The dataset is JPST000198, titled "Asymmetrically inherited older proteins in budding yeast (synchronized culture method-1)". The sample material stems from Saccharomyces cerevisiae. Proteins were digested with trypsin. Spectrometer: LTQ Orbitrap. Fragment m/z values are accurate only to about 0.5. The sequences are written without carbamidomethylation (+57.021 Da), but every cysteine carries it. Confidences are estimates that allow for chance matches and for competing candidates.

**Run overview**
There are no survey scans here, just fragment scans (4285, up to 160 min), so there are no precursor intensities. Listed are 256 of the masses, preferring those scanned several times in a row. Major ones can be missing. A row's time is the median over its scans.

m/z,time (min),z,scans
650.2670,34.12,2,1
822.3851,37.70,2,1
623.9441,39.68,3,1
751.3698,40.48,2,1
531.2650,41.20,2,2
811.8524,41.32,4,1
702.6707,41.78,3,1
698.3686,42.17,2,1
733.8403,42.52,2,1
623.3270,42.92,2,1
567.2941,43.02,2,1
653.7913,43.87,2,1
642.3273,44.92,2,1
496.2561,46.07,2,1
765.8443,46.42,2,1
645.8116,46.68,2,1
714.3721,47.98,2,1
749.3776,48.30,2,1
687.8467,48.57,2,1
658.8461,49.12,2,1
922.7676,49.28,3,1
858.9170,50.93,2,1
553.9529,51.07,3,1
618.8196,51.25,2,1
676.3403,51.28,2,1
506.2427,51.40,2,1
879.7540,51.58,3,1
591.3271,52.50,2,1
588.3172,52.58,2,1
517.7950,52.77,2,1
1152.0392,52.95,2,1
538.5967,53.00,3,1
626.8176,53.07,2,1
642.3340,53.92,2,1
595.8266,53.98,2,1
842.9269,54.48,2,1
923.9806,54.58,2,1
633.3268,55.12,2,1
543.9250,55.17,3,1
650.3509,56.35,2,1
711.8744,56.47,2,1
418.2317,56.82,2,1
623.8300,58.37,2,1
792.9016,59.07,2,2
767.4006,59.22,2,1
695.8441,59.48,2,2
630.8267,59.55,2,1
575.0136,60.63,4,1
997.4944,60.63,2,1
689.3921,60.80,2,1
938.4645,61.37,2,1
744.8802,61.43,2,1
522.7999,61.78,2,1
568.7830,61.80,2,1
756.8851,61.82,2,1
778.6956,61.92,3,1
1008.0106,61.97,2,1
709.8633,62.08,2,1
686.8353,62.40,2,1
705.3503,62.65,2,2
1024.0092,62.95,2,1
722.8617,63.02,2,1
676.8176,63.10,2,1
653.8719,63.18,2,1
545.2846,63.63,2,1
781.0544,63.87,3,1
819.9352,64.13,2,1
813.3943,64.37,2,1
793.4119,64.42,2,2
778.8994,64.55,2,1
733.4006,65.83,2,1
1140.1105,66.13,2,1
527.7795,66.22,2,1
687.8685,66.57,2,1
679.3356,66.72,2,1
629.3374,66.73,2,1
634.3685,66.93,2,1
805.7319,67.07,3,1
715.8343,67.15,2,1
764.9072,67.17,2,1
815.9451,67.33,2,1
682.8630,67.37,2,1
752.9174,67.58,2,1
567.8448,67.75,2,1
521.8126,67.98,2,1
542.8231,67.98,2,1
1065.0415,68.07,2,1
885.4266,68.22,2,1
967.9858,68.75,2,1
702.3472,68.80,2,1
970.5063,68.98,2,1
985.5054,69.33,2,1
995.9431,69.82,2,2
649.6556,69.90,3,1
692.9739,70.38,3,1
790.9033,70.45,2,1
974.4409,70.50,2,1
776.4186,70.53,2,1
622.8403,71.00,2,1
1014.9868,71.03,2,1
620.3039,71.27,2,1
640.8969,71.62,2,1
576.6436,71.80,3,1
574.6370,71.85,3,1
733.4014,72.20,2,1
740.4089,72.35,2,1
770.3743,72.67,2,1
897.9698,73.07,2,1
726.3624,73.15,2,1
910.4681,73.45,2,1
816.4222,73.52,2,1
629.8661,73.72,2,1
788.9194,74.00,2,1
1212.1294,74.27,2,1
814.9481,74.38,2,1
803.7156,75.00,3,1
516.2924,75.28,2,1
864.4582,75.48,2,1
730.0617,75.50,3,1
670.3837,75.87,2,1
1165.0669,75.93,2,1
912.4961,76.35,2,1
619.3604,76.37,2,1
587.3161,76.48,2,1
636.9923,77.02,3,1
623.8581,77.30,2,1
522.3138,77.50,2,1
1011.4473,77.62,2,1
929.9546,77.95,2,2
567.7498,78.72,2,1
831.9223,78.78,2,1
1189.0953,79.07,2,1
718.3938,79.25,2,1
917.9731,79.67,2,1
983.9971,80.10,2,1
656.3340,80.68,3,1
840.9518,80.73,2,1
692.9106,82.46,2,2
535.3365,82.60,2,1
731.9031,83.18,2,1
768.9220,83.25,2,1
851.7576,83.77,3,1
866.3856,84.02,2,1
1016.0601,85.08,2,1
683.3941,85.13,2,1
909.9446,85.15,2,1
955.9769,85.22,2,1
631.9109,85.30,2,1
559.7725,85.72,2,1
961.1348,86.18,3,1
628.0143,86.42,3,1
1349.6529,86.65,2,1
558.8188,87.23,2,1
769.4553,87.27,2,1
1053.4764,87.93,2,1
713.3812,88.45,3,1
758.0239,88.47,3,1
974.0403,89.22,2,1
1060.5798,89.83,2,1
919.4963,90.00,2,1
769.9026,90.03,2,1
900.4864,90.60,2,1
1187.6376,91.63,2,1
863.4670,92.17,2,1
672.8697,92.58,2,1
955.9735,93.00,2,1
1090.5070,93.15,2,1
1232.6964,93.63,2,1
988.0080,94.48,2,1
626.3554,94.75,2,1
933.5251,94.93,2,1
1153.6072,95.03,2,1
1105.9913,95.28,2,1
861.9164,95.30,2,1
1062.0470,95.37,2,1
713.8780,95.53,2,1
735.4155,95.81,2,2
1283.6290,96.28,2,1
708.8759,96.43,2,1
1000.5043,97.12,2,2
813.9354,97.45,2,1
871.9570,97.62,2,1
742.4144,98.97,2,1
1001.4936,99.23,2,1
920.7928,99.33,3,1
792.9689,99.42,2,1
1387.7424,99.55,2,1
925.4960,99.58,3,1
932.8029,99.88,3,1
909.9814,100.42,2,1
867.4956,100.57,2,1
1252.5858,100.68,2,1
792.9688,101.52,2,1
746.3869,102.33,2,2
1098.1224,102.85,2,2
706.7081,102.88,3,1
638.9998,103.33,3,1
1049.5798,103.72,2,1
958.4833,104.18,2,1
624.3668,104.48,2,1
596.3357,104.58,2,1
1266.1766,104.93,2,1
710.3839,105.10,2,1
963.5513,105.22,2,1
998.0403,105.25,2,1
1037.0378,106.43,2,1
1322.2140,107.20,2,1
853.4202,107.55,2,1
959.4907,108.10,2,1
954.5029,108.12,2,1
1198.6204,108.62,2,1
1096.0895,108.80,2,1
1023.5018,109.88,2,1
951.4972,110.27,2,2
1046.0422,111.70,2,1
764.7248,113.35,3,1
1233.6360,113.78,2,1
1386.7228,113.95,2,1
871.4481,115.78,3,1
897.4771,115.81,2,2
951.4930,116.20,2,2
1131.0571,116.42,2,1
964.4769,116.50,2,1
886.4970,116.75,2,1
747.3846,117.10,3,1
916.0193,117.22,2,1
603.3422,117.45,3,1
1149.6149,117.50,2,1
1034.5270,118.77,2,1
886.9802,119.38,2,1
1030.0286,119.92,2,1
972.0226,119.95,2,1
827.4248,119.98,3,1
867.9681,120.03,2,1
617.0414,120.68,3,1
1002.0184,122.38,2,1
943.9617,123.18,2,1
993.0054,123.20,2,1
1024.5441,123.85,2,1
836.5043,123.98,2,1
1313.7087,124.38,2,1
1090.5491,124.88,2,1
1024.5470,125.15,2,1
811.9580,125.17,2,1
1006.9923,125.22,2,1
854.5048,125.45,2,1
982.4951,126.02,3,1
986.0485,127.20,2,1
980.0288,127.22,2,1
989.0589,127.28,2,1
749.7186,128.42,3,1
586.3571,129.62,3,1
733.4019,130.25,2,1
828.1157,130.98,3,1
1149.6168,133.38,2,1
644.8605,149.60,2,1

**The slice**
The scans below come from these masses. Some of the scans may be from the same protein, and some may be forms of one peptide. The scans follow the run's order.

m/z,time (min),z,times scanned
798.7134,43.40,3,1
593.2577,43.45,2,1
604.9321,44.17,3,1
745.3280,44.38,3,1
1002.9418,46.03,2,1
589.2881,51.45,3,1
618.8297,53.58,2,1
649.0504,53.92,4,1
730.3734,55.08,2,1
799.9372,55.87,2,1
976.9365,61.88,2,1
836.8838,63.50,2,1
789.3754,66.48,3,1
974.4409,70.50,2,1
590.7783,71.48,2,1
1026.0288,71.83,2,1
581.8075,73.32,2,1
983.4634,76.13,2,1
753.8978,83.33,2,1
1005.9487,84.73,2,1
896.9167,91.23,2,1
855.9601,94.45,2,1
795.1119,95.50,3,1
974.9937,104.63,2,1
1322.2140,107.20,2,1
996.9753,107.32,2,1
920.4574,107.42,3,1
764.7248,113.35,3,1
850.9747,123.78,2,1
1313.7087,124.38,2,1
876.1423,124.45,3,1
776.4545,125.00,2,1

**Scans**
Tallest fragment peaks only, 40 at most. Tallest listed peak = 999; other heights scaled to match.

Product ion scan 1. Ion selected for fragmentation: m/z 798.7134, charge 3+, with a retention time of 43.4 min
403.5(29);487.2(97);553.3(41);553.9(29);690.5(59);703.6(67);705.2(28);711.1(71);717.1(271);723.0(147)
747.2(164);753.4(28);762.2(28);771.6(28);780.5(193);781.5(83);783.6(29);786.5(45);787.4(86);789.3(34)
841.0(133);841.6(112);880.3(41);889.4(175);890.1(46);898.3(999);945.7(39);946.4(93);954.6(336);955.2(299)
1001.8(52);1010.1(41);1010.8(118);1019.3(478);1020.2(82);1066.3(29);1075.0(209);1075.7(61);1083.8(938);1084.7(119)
Matched peaks: 487.2 (b4), 553.3 (y10^2), 690.5 (y6), 703.6 (y13^2), 723.0 (y20^3), 747.2 (y14^2), 786.5 (b15-18^2), 787.4 (y7-18), 841.0 (y16^2), 889.4 (y17-17^2 or y17-18^2), 898.3 (y17^2), 954.6 (y18^2), 1019.3 (y19^2), 1075.0 (y20-17^2 or y20-18^2), 1083.8 (y20^2)
Putative peptide: DIEEINSTSSNVGKDDAENTKK, secure, 99%
Protein: Binder of USO1 and GRH1 protein 1 (BUG1, Q12191)

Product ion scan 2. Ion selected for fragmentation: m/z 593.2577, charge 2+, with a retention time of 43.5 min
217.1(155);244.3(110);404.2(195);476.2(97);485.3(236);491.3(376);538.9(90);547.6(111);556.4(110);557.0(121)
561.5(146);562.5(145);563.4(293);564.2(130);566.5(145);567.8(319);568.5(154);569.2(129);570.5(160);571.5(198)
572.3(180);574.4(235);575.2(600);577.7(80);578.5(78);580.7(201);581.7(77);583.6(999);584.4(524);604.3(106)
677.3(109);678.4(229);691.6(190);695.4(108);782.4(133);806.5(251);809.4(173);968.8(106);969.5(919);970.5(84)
Matched peaks: 217.1 (b2), 244.3 (y2), 404.2 (y3), 485.3 (y8^2), 491.3 (y4), 604.3 (y5), 677.3 (b6-18), 695.4 (b6), 782.4 (b7), 806.5 (y7), 969.5 (y8), 970.5 (y8 isotope)
Putative peptide: SEYDSISCPK, secure, 99%
Protein: Ubiquitin carboxyl-terminal hydrolase 2 (UBP2, Q01476)

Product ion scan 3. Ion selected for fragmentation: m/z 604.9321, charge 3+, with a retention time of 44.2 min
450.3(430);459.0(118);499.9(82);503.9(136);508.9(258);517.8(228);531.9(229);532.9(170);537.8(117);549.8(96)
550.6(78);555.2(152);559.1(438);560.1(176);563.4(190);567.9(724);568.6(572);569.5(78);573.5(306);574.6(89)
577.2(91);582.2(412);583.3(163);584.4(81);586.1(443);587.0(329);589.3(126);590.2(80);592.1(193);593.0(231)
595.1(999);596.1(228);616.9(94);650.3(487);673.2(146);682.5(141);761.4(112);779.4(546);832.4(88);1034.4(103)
Matched peaks: 450.3 (y3), 517.8 (b10^2), 563.4 (y4), 573.5 (b11-18^2), 582.2 (b11^2), 616.9 (b12-18^2), 650.3 (y5), 682.5 (b13^2), 761.4 (y6-18), 779.4 (y6), 1034.4 (b10)
Putative peptide: SPHPGQDESVESICDR, probable, 90%
Protein: Protoporphyrinogen oxidase (HEM14, P40012)

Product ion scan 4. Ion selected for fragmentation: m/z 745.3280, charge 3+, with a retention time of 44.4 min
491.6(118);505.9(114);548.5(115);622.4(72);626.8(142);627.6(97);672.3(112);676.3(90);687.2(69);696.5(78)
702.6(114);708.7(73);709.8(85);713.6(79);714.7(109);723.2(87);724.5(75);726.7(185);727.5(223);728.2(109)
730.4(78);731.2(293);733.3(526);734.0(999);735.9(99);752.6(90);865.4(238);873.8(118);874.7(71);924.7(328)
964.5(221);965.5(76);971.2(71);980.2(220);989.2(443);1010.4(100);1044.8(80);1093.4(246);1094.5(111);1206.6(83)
Matched peaks: 622.4 (y5), 626.8 (b10-18^2), 672.3 (y11^2), 676.3 (b11-18^2), 702.6 (y17^3), 731.2 (b6), 733.3 (y6-17), 734.0 (b12-18^2), 752.6 (y12^2), 865.4 (y7), 873.8 (y14^2), 924.7 (y15^2), 964.5 (y8), 965.5 (y8 isotope), 980.2 (b16^2 or y16-18^2), 989.2 (y16^2), 1010.4 (b8-18), 1044.8 (b17^2), 1093.4 (y9), 1094.5 (y9 isotope), 1206.6 (y10)
Putative peptide: EKETNECHIEVDQMTNEK, secure, 99%
Protein: Regulator of Ty1 transposition protein 107 (RTT107, P38850)

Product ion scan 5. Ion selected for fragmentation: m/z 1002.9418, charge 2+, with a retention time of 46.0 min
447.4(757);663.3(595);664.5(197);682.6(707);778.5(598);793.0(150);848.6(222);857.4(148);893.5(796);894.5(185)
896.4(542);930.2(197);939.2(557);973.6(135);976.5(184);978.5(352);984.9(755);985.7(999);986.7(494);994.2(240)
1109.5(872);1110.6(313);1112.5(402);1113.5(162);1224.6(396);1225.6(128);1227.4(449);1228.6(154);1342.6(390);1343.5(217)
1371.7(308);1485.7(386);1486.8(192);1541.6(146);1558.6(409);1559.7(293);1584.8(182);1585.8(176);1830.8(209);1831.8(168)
Matched peaks: 447.4 (y4 or y8^2), 663.3 (y6), 664.5 (y6 isotope), 778.5 (y7), 793.0 (y14^2), 848.6 (y15-18^2), 857.4 (y15^2), 893.5 (y8), 894.5 (y8 isotope), 896.4 (b7), 930.2 (y16-18^2), 939.2 (y16^2), 994.2 (precursor-18^2), 1109.5 (y10), 1110.6 (y10 isotope), 1112.5 (b9), 1113.5 (b9 isotope), 1224.6 (y11), 1225.6 (y11 isotope), 1227.4 (b10), 1228.6 (b10 isotope), 1342.6 (b11), 1343.5 (b11 isotope), 1371.7 (y12), 1485.7 (y13), 1486.8 (y13 isotope), 1541.6 (b13-17), 1558.6 (b13), 1559.7 (b13 isotope), 1584.8 (y14), 1585.8 (y14 isotope), 1830.8 (b16), 1831.8 (b16 isotope)
Putative peptide: KYEVNFDTDDDTDSGKR, secure, 99%
Protein: Protein BCP1 (BCP1, Q06338)

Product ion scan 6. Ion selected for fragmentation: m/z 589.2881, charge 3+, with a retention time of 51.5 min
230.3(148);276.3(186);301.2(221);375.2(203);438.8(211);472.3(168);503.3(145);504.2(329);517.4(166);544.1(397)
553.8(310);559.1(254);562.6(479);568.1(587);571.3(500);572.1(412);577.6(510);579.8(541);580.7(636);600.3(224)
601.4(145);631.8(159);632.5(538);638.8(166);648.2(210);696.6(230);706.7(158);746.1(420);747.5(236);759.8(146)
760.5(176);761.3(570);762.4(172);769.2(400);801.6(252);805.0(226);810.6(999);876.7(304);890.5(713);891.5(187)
Matched peaks: 230.3 (b2), 276.3 (y2), 375.2 (y3), 438.8 (b7^2), 472.3 (b4), 503.3 (b8^2), 504.2 (y4), 559.1 (b9-18^2), 568.1 (b9^2), 600.3 (b5), 631.8 (b10^2), 632.5 (y5), 638.8 (y10-18^2), 648.2 (y10^2), 696.6 (b11^2), 746.1 (b12^2), 747.5 (b6), 761.3 (y6), 762.4 (y6 isotope), 769.2 (y12^2), 801.6 (b13-18^2), 810.6 (b13^2), 876.7 (b7), 890.5 (y7), 891.5 (y7 isotope)
Putative peptide: TKLEQFEEEQEVEK, secure, 99%
Protein: DnaJ-like protein 1 (DJP1, P40564)

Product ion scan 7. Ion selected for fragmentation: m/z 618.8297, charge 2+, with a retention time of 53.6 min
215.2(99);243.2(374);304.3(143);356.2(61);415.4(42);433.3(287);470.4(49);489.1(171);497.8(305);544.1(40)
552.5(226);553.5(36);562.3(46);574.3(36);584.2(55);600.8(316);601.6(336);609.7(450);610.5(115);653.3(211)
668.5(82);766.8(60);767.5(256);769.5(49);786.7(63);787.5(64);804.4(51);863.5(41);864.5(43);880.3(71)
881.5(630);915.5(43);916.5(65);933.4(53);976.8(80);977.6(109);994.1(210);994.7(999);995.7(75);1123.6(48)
Matched peaks: 215.2 (a2), 243.2 (b2), 356.2 (b3), 470.4 (b4), 489.1 (y8-18^2), 497.8 (y8^2), 552.5 (y4), 553.5 (y4 isotope), 562.3 (y9^2), 584.2 (b5), 609.7 (precursor-18^2), 653.3 (y5), 668.5 (b6-17), 767.5 (y6), 863.5 (y7-18), 864.5 (y7-17), 881.5 (y7), 977.6 (y8-17), 994.7 (y8), 995.7 (y8 isotope), 1123.6 (y9)
Putative peptide: IEINNTLEER[Label:13C(6)], secure, 99%
Protein: V-type proton ATPase subunit E (VMA4, P22203)

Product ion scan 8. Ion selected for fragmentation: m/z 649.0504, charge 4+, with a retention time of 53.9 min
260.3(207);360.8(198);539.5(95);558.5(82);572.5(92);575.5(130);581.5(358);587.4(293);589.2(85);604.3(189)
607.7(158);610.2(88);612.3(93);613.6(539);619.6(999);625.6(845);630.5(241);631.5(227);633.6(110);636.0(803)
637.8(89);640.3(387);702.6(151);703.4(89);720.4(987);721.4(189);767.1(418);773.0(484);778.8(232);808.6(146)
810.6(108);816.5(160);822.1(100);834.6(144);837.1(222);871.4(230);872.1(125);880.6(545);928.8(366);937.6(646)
Matched peaks: 260.3 (y2), 360.8 (y6^2), 539.5 (b15^3), 558.5 (b16^3), 587.4 (b17^3), 625.6 (b18^3), 720.4 (y6), 721.4 (y6 isotope), 778.8 (y14^2 or b22^3), 808.6 (b15^2), 834.6 (y7), 837.1 (b16^2), 871.4 (b17-18^2), 880.6 (b17^2), 937.6 (b18^2)
Putative peptide: KADHQDDGGIKDYGDGSNPTFDIK, probable, 90%
Protein: Translation machinery-associated protein 46 (TMA46, Q12000)

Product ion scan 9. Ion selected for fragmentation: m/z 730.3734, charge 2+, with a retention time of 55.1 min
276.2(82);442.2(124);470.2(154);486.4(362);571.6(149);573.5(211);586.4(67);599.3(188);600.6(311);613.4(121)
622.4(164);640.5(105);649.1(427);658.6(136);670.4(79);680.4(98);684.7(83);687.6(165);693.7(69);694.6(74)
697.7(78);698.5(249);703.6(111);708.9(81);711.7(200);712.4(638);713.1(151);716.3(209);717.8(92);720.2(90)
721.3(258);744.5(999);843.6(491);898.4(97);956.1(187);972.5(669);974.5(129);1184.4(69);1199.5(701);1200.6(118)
Matched peaks: 276.2 (y2), 470.2 (b5-18), 486.4 (y4), 573.5 (y5), 599.3 (b6-18), 613.4 (y12-18^2), 622.4 (y12^2), 670.4 (y6-17), 687.6 (y6), 698.5 (b7-18), 716.3 (b7), 721.3 (precursor-18^2), 744.5 (y7), 843.6 (y8), 972.5 (y9), 974.5 (b10)
Putative peptide: ESTGIEVGNSPITR, secure, 99%
Protein: Uncharacterized protein YFR016C (YFR016C, P43597)

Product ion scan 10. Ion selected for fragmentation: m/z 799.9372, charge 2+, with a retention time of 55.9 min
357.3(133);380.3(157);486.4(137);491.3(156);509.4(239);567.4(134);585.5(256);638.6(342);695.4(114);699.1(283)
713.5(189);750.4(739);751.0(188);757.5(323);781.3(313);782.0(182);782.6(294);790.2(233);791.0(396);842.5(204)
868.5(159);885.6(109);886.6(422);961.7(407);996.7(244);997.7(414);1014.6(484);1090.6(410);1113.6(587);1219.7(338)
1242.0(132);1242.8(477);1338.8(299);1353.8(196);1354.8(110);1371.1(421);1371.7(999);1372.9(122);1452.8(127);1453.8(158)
Matched peaks: none
Putative peptide: unassigned

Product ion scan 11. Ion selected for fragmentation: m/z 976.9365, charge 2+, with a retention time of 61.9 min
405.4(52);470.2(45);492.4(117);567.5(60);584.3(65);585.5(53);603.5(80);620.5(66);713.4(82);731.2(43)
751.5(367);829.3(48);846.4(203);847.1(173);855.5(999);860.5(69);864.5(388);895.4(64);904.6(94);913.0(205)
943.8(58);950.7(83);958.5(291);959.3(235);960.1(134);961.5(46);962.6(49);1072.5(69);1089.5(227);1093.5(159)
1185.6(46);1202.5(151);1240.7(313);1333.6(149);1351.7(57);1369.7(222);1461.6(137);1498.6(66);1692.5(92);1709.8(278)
Matched peaks: 405.4 (y4), 492.4 (y5), 567.5 (b5-17), 584.3 (b5), 620.5 (y6), 713.4 (b6), 751.5 (y7), 846.4 (y8-18 or y15-18^2), 855.5 (y15^2), 860.5 (b7), 864.5 (y8), 913.0 (y16^2), 961.5 (y9-18), 1072.5 (b9-17), 1089.5 (b9), 1093.5 (y10), 1185.6 (b10-17), 1202.5 (b10), 1240.7 (y11), 1333.6 (b11), 1351.7 (y12-18), 1369.7 (y12), 1461.6 (b12), 1498.6 (y13), 1709.8 (y15)
Putative peptide: KDPNEEFNDIMQSSGNK, secure, 99%
Protein: Serine/threonine-protein phosphatase PP-Z1 (PPZ1, P26570)

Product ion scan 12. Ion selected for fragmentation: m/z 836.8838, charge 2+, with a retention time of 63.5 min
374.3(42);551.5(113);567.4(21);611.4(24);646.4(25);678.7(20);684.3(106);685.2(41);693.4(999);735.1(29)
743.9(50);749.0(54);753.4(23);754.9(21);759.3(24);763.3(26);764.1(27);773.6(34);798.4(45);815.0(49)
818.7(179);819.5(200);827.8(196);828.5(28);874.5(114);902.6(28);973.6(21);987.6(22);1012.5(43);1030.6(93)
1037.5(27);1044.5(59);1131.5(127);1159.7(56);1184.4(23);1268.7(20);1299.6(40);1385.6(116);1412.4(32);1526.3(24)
Matched peaks: 374.3 (y3), 684.3 (y12-18^2), 693.4 (y12^2), 743.9 (y13^2), 753.4 (b7-18), 773.6 (y6), 827.8 (precursor-18^2), 902.6 (y7), 973.6 (y8), 1012.5 (y9-18), 1030.6 (y9), 1037.5 (b9), 1159.7 (y10), 1184.4 (b10), 1299.6 (b11), 1385.6 (y12)
Putative peptide: WTPEEGAEHFDINK, secure, 99%
Protein: PAB1-binding protein 1 (PBP1, P53297)

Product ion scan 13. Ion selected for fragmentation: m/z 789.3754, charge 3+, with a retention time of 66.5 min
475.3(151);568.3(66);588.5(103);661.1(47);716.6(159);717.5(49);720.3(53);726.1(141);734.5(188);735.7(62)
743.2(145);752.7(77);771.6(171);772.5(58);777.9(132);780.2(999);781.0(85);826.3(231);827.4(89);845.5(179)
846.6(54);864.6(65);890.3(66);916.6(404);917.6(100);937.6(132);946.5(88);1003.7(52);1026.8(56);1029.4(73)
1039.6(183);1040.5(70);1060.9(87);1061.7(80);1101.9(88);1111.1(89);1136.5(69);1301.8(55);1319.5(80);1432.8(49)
Matched peaks: 475.3 (y4), 588.5 (y5), 716.6 (y6), 717.5 (y6 isotope), 720.3 (b6-18), 726.1 (b13^2), 743.2 (y13^2), 752.7 (b14-18^2), 826.3 (b15^2), 845.5 (y7), 846.6 (y7 isotope), 864.6 (b8-18), 890.3 (b16^2), 916.6 (y8), 917.6 (y8 isotope), 937.6 (b17-18^2), 946.5 (b17^2), 1003.7 (b18^2), 1026.8 (y18^2), 1029.4 (y9), 1060.9 (b19^2), 1101.9 (b20-18^2), 1432.8 (b13-18)
Putative peptide: EGKPYYGSPNDEIAEQINDVK, secure, 99%
Protein: DNA topoisomerase 2 (TOP2, P06786)

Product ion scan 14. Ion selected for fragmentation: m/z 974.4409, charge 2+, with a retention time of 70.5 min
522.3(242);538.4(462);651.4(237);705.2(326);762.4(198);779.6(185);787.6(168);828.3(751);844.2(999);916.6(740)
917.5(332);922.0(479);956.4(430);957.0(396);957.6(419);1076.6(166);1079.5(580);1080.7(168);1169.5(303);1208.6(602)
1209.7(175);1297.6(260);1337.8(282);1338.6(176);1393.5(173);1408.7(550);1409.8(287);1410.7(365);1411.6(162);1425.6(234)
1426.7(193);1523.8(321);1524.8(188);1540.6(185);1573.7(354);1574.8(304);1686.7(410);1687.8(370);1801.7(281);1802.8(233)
Matched peaks: 522.3 (b4-18), 538.4 (y4), 651.4 (y5), 705.2 (y11^2), 762.4 (y12^2 or y6-17), 779.6 (y6), 787.6 (b12^2), 844.2 (y13^2 or b13^2), 916.6 (y7), 917.5 (y7 isotope), 1079.5 (y8), 1169.5 (b9), 1208.6 (y9), 1209.7 (y9 isotope), 1297.6 (b10), 1337.8 (y10), 1338.6 (y10 isotope), 1393.5 (b11-17), 1408.7 (y11), 1409.8 (y11 isotope), 1410.7 (b11), 1411.6 (b11 isotope), 1523.8 (y12), 1524.8 (y12 isotope), 1573.7 (b12), 1574.8 (b12 isotope), 1686.7 (y13 or b13), 1801.7 (b14), 1802.8 (b14 isotope)
Putative peptide: NFYDAEEYHQLYLDK, secure, 99%
Protein: Peptide methionine sulfoxide reductase (MXR1, P40029)

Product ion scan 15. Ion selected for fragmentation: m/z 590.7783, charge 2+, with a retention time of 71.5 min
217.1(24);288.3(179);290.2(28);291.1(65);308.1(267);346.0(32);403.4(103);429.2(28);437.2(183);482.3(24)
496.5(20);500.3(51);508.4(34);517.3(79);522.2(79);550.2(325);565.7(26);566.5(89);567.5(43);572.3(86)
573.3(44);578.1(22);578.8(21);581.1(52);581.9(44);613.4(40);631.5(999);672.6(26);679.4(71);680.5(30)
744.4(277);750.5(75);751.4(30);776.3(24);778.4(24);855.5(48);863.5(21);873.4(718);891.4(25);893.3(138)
Matched peaks: 288.3 (y2), 290.2 (b2-18), 308.1 (b2), 403.4 (y3), 437.2 (b3), 522.2 (a4), 550.2 (b4), 613.4 (y5-18), 631.5 (y5), 744.4 (y6), 778.4 (b6), 855.5 (y7-18), 873.4 (y7), 893.3 (b7)
Putative peptide: FCELPMDLR, secure, 99%
Protein: Ribosomal RNA-processing protein 12 (RRP12, Q12754)

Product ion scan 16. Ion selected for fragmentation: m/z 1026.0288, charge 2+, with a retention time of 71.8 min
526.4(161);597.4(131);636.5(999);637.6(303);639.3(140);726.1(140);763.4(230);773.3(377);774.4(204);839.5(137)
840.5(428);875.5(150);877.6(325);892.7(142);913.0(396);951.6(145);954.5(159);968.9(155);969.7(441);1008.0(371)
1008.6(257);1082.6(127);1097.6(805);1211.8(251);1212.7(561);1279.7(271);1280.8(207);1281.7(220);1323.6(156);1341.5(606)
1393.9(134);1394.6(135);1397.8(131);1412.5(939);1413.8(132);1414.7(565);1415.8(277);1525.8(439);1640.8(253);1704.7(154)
Matched peaks: 526.4 (b5), 639.3 (y5 or b6), 763.4 (y13^2), 839.5 (b8), 840.5 (y7), 877.6 (y15^2), 913.0 (y16^2), 951.6 (y8-18), 954.5 (b9), 969.7 (y8 or y17^2), 1082.6 (b10), 1097.6 (y9), 1211.8 (b11), 1212.7 (y10), 1281.7 (b12-17), 1323.6 (y11-18), 1341.5 (y11), 1394.6 (y12-18 or b13-18), 1412.5 (y12), 1525.8 (y13), 1640.8 (y14), 1704.7 (b15)
Putative peptide: ILAIDIAEDKESNYESIK, secure, 99%
Protein: Very-long-chain 3-oxoacyl-CoA reductase (IFA38, P38286) (or a close relative)

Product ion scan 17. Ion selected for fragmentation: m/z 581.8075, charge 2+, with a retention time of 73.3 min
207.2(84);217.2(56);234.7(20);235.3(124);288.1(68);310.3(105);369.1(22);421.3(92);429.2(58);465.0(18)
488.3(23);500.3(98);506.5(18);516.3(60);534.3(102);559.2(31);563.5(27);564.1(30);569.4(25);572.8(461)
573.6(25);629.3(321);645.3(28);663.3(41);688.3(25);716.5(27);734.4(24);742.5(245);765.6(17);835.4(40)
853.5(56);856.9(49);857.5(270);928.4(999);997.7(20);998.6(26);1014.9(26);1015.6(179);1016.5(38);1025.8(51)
Matched peaks: 207.2 (a2), 217.2 (b2-18), 235.3 (b2), 288.1 (b3-18), 421.3 (b4), 500.3 (y4), 516.3 (b5-18), 534.3 (b5), 572.8 (precursor-18^2), 629.3 (y5), 645.3 (b6-18), 663.3 (b6), 716.5 (b7-18), 734.4 (b7), 742.5 (y6), 857.5 (y7), 928.4 (y8), 997.7 (y9-18), 998.6 (y9-17), 1015.6 (y9), 1016.5 (y9 isotope)
Putative peptide: FSADIEALYK[Label:13C(6)], secure, 99%
Protein: Transaldolase NQM1 (NQM1, P53228)

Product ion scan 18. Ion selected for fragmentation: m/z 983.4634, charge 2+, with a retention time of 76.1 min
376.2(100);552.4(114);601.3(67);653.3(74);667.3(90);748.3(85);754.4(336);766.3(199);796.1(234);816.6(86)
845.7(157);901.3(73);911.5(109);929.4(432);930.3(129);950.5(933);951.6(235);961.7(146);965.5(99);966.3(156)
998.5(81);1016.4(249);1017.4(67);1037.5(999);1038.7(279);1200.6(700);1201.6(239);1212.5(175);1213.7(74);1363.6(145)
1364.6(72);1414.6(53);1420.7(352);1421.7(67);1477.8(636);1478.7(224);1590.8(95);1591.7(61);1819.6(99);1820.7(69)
Matched peaks: 376.2 (b3), 552.4 (y4), 667.3 (y5), 748.3 (b7-18), 754.4 (y6), 766.3 (b7), 796.1 (y14^2), 845.7 (y15^2), 911.5 (b8-18), 929.4 (b8), 930.3 (b8 isotope), 950.5 (y8), 951.6 (y8 isotope), 998.5 (b9-18), 1016.4 (b9), 1017.4 (b9 isotope), 1037.5 (y9), 1038.7 (y9 isotope), 1200.6 (y10), 1201.6 (y10 isotope), 1212.5 (b11), 1213.7 (b11 isotope), 1363.6 (y11), 1364.6 (y11 isotope), 1414.6 (b13), 1420.7 (y12), 1421.7 (y12 isotope), 1477.8 (y13), 1478.7 (y13 isotope), 1590.8 (y14), 1591.7 (y14 isotope), 1819.6 (b16), 1820.7 (b16 isotope)
Putative peptide: FEVIGGYYSPVSDNYQK, secure, 99%
Protein: Nicotinamide/nicotinic acid mononucleotide adenylyltransferase 1 (NMA1, Q06178)

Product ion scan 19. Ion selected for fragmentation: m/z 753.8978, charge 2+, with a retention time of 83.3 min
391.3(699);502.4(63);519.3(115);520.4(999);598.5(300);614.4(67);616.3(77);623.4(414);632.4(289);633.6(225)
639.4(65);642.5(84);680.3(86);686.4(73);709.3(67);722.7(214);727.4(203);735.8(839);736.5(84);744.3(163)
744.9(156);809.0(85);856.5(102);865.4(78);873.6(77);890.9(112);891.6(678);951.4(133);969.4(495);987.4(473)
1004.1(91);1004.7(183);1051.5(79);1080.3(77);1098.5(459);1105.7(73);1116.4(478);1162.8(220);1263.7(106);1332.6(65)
Matched peaks: 391.3 (y3), 502.4 (y4-18), 520.4 (y4), 632.4 (y11^2), 727.4 (b7-18), 744.9 (precursor-18^2), 856.5 (b8-18), 873.6 (y7-18), 891.6 (y7), 969.4 (b9-18), 987.4 (b9), 1004.7 (y8), 1098.5 (b10-18), 1105.7 (y9), 1116.4 (b10), 1162.8 (y10), 1263.7 (y11)
Putative peptide: GWTGTIEEIEPLR[Label:13C(6)], secure, 99%
Protein: DNA topoisomerase 2 (TOP2, P06786)

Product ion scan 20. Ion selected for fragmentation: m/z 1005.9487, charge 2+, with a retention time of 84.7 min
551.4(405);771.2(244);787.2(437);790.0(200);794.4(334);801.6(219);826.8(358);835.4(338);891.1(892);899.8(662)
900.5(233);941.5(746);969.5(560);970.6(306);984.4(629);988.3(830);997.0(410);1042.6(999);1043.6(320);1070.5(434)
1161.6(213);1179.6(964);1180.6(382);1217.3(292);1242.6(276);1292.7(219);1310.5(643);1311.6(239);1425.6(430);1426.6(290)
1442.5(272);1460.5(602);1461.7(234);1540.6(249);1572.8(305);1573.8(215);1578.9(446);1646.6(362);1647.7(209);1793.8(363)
Matched peaks: 551.4 (y4), 771.2 (y12^2), 794.4 (y6), 835.4 (y13^2), 899.8 (y14^2), 941.5 (y7), 969.5 (b8), 970.6 (b8 isotope), 997.0 (precursor-18^2), 1042.6 (y8), 1043.6 (y8 isotope), 1070.5 (b9), 1161.6 (y9-18), 1179.6 (y9), 1180.6 (y9 isotope), 1292.7 (y10-18), 1310.5 (y10), 1311.6 (y10 isotope), 1425.6 (y11), 1426.6 (y11 isotope), 1442.5 (b12-18), 1460.5 (b12), 1461.7 (b12 isotope), 1540.6 (y12), 1793.8 (b14)
Putative peptide: LVEEDDMHTFNEWFAK, secure, 99%
Protein: eIF-2-alpha kinase activator GCN1 (GCN1, P33892)

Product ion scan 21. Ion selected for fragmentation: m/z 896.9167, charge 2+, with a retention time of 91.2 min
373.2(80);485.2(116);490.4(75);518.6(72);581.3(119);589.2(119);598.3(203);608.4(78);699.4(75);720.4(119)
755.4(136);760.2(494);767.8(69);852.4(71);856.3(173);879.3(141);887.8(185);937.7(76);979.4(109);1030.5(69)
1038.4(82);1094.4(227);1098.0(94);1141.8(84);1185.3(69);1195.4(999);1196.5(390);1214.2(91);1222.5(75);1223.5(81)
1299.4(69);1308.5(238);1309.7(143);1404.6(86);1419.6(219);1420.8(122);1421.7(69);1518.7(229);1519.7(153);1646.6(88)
Matched peaks: 485.2 (b4), 490.4 (y8^2), 581.3 (b5-17), 589.2 (y5), 598.3 (b5 or y10^2), 699.4 (b6), 720.4 (y6), 760.2 (y13^2), 887.8 (precursor-18^2), 979.4 (y8), 1094.4 (y9), 1195.4 (y10), 1196.5 (y10 isotope), 1308.5 (y11), 1309.7 (y11 isotope), 1404.6 (b12), 1518.7 (y13), 1519.7 (y13 isotope), 1646.6 (b14)
Putative peptide: CNPLITDCVMAELEK, secure, 99%
Protein: rRNA-processing protein FCF1 (FCF1, Q05498)

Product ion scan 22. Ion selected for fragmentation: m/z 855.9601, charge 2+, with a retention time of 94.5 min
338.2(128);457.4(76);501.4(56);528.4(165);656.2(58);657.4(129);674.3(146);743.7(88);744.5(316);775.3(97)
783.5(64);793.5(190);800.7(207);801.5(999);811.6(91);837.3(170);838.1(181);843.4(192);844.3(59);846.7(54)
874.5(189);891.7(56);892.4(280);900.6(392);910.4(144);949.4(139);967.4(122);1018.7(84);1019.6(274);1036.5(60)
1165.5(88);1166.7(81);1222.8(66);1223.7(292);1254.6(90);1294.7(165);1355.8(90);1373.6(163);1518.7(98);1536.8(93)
Matched peaks: none
Putative peptide: no confident match

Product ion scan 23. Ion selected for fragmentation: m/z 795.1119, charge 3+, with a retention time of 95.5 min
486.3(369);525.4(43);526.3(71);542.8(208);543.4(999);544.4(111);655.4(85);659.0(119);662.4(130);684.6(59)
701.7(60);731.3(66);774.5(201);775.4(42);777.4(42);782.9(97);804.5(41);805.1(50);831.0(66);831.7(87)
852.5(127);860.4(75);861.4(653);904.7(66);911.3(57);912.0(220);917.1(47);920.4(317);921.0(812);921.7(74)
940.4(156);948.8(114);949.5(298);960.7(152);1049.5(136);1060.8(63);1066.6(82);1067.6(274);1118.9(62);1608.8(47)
Matched peaks: 526.3 (y4-18), 655.4 (y5-17), 662.4 (b6 or b12^2), 805.1 (y13^2), 852.5 (y14-18^2), 861.4 (y14^2), 920.4 (b16^2 or b8-18), 1049.5 (b9-17), 1060.8 (y8), 1066.6 (b9), 1608.8 (y13)
Putative peptide: LYDNVGLYKSVALFQQLRQK, probable, 90%
Protein: Deoxyribodipyrimidine photo-lyase, mitochondrial (PHR1, P05066)

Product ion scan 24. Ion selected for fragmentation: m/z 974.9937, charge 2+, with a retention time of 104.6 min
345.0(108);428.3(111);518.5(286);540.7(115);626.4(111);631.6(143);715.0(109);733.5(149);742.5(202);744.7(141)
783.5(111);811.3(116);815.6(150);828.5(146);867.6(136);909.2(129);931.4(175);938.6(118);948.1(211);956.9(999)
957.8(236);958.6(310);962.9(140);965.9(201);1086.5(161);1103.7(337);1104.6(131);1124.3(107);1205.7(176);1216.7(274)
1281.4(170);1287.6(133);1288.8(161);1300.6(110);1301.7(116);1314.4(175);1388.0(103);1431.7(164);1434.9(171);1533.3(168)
Matched peaks: 518.5 (y4), 631.6 (y5), 733.5 (b7), 744.7 (y6), 815.6 (y7), 828.5 (b8-18), 958.6 (y8-17), 1103.7 (y9), 1104.6 (y9 isotope), 1205.7 (b11), 1216.7 (y10), 1301.7 (b12-17), 1434.9 (y12)
Putative peptide: SPDSQFALQCALLTLER, secure, 99%
Protein: Superkiller protein 3 (SKI3, P17883)

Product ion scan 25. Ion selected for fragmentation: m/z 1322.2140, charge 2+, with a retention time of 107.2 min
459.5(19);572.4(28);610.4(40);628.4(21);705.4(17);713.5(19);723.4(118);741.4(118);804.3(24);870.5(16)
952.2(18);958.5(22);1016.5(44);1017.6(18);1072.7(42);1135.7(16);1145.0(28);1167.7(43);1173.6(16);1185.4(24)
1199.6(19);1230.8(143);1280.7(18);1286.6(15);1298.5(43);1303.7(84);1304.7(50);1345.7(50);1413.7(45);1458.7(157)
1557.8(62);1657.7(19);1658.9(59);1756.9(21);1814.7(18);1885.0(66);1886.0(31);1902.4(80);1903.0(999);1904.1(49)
Matched peaks: 572.4 (y5), 723.4 (b8-18), 741.4 (b8), 958.5 (y9), 1072.7 (y10), 1145.0 (y22^2), 1167.7 (b12-18), 1173.6 (y11), 1185.4 (b12), 1230.8 (y12), 1280.7 (b13-18), 1298.5 (b13), 1345.7 (y13), 1413.7 (b14), 1458.7 (y14), 1557.8 (y15), 1658.9 (y16), 1885.0 (y18-18), 1903.0 (y18), 1904.1 (y18 isotope)
Putative peptide: AGIITEGVPFTVIDGTNEASVINVVK, secure, 99%
Protein: Dihydrofolate synthetase (FOL3, Q12676)

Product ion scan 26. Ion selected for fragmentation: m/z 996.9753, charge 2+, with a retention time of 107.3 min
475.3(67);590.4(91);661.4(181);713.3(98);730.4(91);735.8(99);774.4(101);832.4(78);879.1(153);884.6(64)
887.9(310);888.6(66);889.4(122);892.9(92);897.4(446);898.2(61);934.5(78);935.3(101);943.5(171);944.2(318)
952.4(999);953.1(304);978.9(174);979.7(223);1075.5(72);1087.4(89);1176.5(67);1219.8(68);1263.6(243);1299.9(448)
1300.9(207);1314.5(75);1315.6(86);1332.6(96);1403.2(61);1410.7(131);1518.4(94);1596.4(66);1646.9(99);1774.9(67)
Matched peaks: none
Putative peptide: no peptide assigned

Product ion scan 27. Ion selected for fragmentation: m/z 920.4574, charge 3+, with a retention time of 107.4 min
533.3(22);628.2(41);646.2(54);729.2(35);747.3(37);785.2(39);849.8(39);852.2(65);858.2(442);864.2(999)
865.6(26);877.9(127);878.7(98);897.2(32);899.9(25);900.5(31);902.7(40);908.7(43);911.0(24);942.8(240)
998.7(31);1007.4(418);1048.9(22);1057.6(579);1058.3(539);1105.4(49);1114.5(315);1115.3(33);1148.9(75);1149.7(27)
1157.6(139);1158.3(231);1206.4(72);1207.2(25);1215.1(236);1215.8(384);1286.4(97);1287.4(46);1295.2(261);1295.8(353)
Matched peaks: 533.3 (b5), 628.2 (b6-18), 646.2 (b6), 747.3 (b7), 785.2 (y13^2), 849.8 (y14^2), 864.2 (y22^3), 877.9 (y15^2), 942.8 (y16^2), 1007.4 (y17^2), 1057.6 (y18^2), 1114.5 (y19^2), 1157.6 (y20^2), 1215.1 (y21^2), 1295.2 (y22^2)
Putative peptide: AVCDSLTEEGEIIWELGSLQERPK, probable, 90%
Protein: Bifunctional purine biosynthetic protein ADE5,7 (ADE57, P07244)

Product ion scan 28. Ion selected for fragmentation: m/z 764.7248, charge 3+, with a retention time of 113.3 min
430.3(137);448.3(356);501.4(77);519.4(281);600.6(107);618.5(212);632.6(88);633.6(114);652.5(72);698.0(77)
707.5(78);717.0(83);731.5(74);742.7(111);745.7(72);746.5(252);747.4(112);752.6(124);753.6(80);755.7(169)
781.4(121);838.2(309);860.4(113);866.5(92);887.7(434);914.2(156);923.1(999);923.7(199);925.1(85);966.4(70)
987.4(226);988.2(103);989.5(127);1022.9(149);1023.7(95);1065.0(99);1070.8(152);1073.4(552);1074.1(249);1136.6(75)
Matched peaks: 430.3 (y4-18 or a4), 448.3 (y4), 501.4 (y5-18), 519.4 (y5), 618.5 (y6), 652.5 (b11^2), 717.0 (b12^2), 731.5 (y7), 781.4 (b13^2), 838.2 (b14^2), 860.4 (y8), 887.7 (b15^2), 914.2 (b16-18^2), 923.1 (b16^2), 987.4 (b17^2), 989.5 (y9), 1022.9 (b18^2 or y18-18^2), 1073.4 (b19^2), 1136.6 (y10)
Putative peptide: TKVEQEEAQIFEELVAEATK, secure, 99%
Protein: DnaJ-like protein 1 (DJP1, P40564)

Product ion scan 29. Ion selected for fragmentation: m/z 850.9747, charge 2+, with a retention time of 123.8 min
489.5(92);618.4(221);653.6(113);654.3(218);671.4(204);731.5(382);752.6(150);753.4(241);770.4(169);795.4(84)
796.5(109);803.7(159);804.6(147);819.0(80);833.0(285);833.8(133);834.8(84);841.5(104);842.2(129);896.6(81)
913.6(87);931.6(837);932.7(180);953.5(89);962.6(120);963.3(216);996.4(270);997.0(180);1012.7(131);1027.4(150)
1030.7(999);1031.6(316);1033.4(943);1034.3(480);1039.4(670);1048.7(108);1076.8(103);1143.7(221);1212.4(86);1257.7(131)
Matched peaks: 618.4 (y6), 654.3 (b6-17), 671.4 (b6), 731.5 (y7), 753.4 (b7-17), 770.4 (b7), 842.2 (precursor-18^2), 913.6 (y9-18), 931.6 (y9), 932.7 (y9 isotope), 953.5 (b9-17), 1012.7 (y10-18), 1030.7 (y10), 1031.6 (y10 isotope), 1143.7 (y11), 1257.7 (y12)
Putative peptide: LDNTNIVSILESLAAK, probable, 90%
Protein: Serine/threonine-protein kinase ATG1 (ATG1, P53104)

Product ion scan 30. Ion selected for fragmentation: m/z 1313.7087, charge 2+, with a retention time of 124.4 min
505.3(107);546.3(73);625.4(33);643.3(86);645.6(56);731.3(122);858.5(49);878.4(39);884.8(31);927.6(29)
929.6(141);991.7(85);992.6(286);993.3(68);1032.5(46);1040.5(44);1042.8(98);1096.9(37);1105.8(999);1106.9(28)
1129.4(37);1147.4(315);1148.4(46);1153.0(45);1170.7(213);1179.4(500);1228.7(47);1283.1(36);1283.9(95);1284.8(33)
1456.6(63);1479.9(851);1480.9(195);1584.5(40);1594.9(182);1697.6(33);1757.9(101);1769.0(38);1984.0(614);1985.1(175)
Matched peaks: 546.3 (y6), 625.4 (b6-18), 643.3 (b6), 645.6 (y7), 858.5 (y9), 929.6 (y10), 992.6 (y19^2), 1032.5 (b9), 1042.8 (y11), 1105.8 (y21^2), 1129.4 (b10-18), 1147.4 (b10), 1148.4 (b10 isotope), 1170.7 (y12), 1179.4 (y22^2), 1228.7 (y23^2), 1283.9 (y13), 1284.8 (y13 isotope), 1456.6 (b13), 1479.9 (y15), 1480.9 (y15 isotope), 1594.9 (y16), 1757.9 (y17), 1769.0 (b16), 1984.0 (y19), 1985.1 (y19 isotope)
Putative peptide: IGVFPEPEYDPVIQIANVVSIAGAK, secure, 99%
Protein: DNA polymerase delta catalytic subunit (POL3, P15436)

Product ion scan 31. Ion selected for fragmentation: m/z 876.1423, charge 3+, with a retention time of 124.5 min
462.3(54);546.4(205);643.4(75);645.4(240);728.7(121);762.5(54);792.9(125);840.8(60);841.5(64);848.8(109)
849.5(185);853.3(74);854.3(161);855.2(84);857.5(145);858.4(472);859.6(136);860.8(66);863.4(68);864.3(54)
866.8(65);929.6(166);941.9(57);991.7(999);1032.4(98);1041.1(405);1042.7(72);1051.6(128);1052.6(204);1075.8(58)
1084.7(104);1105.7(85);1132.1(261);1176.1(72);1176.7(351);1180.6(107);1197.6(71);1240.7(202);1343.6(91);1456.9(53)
The same neutral mass as scan 30, in a different charge state and at about the same time. Recurring here: that scan's b9, b13, y6, y7, y9, y10, y11 and y21^2.
Matched peaks: 546.4 (y6), 643.4 (b6), 645.4 (y7), 728.7 (b13^2), 792.9 (b14^2), 849.5 (b15^2), 858.4 (y9), 859.6 (y9 isotope), 929.6 (y10), 941.9 (b17^2), 991.7 (b18^2), 1032.4 (b9), 1041.1 (b19^2), 1042.7 (y11), 1075.8 (b20-18^2), 1084.7 (b20^2), 1105.7 (y21^2), 1132.1 (b21-18^2), 1176.7 (b22^2), 1240.7 (b24^2), 1343.6 (b12), 1456.9 (b13)
Putative peptide: IGVFPEPEYDPVIQIANVVSIAGAK, probable, 90%
Protein: DNA polymerase delta catalytic subunit (POL3, P15436)

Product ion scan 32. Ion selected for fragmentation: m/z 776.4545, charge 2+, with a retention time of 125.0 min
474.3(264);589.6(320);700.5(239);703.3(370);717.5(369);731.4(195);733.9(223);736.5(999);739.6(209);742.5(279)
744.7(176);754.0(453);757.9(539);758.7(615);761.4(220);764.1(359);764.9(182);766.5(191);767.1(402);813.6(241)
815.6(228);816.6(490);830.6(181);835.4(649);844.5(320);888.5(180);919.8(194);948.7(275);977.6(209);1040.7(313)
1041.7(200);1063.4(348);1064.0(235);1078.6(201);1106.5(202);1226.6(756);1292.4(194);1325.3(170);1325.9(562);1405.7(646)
Matched peaks: 474.3 (y4), 589.6 (y5), 717.5 (b6), 736.5 (y6), 767.1 (precursor-18^2), 816.6 (b7), 835.4 (y7), 948.7 (y8), 1063.4 (y9), 1078.6 (b9), 1226.6 (y10), 1325.9 (y11), 1405.7 (b12)
Putative peptide: ILVYDLVFDTLIK, secure, 99%
Protein: Nucleoporin NUP170 (NUP170, P38181)

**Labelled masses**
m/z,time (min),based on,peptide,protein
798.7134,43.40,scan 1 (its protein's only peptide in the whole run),DIEEINSTSSNVGKDDAENTKK,BUG1 (rests on one peptide)
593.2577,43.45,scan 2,SEYDSISCPK,UBP2
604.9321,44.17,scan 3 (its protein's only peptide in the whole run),SPHPGQDESVESICDR,HEM14 (rests on one peptide)
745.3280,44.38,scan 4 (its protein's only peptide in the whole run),EKETNECHIEVDQMTNEK,RTT107 (rests on one peptide)
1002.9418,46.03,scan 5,KYEVNFDTDDDTDSGKR,BCP1
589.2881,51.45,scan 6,TKLEQFEEEQEVEK,DJP1
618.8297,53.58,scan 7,IEINNTLEER[Label:13C(6)],VMA4
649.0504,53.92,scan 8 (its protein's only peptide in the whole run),KADHQDDGGIKDYGDGSNPTFDIK,TMA46 (rests on one peptide)
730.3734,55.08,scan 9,ESTGIEVGNSPITR,YFR016C
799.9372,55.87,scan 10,unassigned,-
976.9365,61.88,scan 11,KDPNEEFNDIMQSSGNK,PPZ1
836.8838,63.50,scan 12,WTPEEGAEHFDINK,PBP1
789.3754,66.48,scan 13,EGKPYYGSPNDEIAEQINDVK,TOP2
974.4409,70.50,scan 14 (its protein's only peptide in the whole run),NFYDAEEYHQLYLDK,MXR1 (rests on one peptide)
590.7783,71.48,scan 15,FCELPMDLR,RRP12
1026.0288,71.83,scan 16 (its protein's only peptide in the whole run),ILAIDIAEDKESNYESIK,IFA38 (or a close relative) (rests on one peptide)
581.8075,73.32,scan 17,FSADIEALYK[Label:13C(6)],NQM1
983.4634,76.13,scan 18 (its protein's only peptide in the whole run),FEVIGGYYSPVSDNYQK,NMA1 (rests on one peptide)
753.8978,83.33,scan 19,GWTGTIEEIEPLR[Label:13C(6)],TOP2
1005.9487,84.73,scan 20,LVEEDDMHTFNEWFAK,GCN1
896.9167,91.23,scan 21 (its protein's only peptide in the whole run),CNPLITDCVMAELEK,FCF1 (rests on one peptide)
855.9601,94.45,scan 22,unassigned,-
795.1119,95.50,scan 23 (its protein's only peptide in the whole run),LYDNVGLYKSVALFQQLRQK,PHR1 (rests on one peptide)
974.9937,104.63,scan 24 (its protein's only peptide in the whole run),SPDSQFALQCALLTLER,SKI3 (rests on one peptide)
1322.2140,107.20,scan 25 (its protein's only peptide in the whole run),AGIITEGVPFTVIDGTNEASVINVVK,FOL3 (rests on one peptide)
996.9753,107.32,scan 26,unassigned,-
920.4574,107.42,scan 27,AVCDSLTEEGEIIWELGSLQERPK,ADE57
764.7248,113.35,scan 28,TKVEQEEAQIFEELVAEATK,DJP1
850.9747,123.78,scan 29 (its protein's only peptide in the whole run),LDNTNIVSILESLAAK,ATG1 (rests on one peptide)
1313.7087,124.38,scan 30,IGVFPEPEYDPVIQIANVVSIAGAK,POL3
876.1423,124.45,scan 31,IGVFPEPEYDPVIQIANVVSIAGAK,POL3
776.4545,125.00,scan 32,ILVYDLVFDTLIK,NUP170

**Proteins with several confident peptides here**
- Scans 6 and 28: 2 peptides of DnaJ-like protein 1 (DJP1, P40564). These scans cover residues 192-205 and 408-427 of its 432 residues.
- Scans 13 and 19: 2 peptides of DNA topoisomerase 2 (TOP2, P06786). These scans cover residues 871-883 and 1063-1083 of its 1428 residues.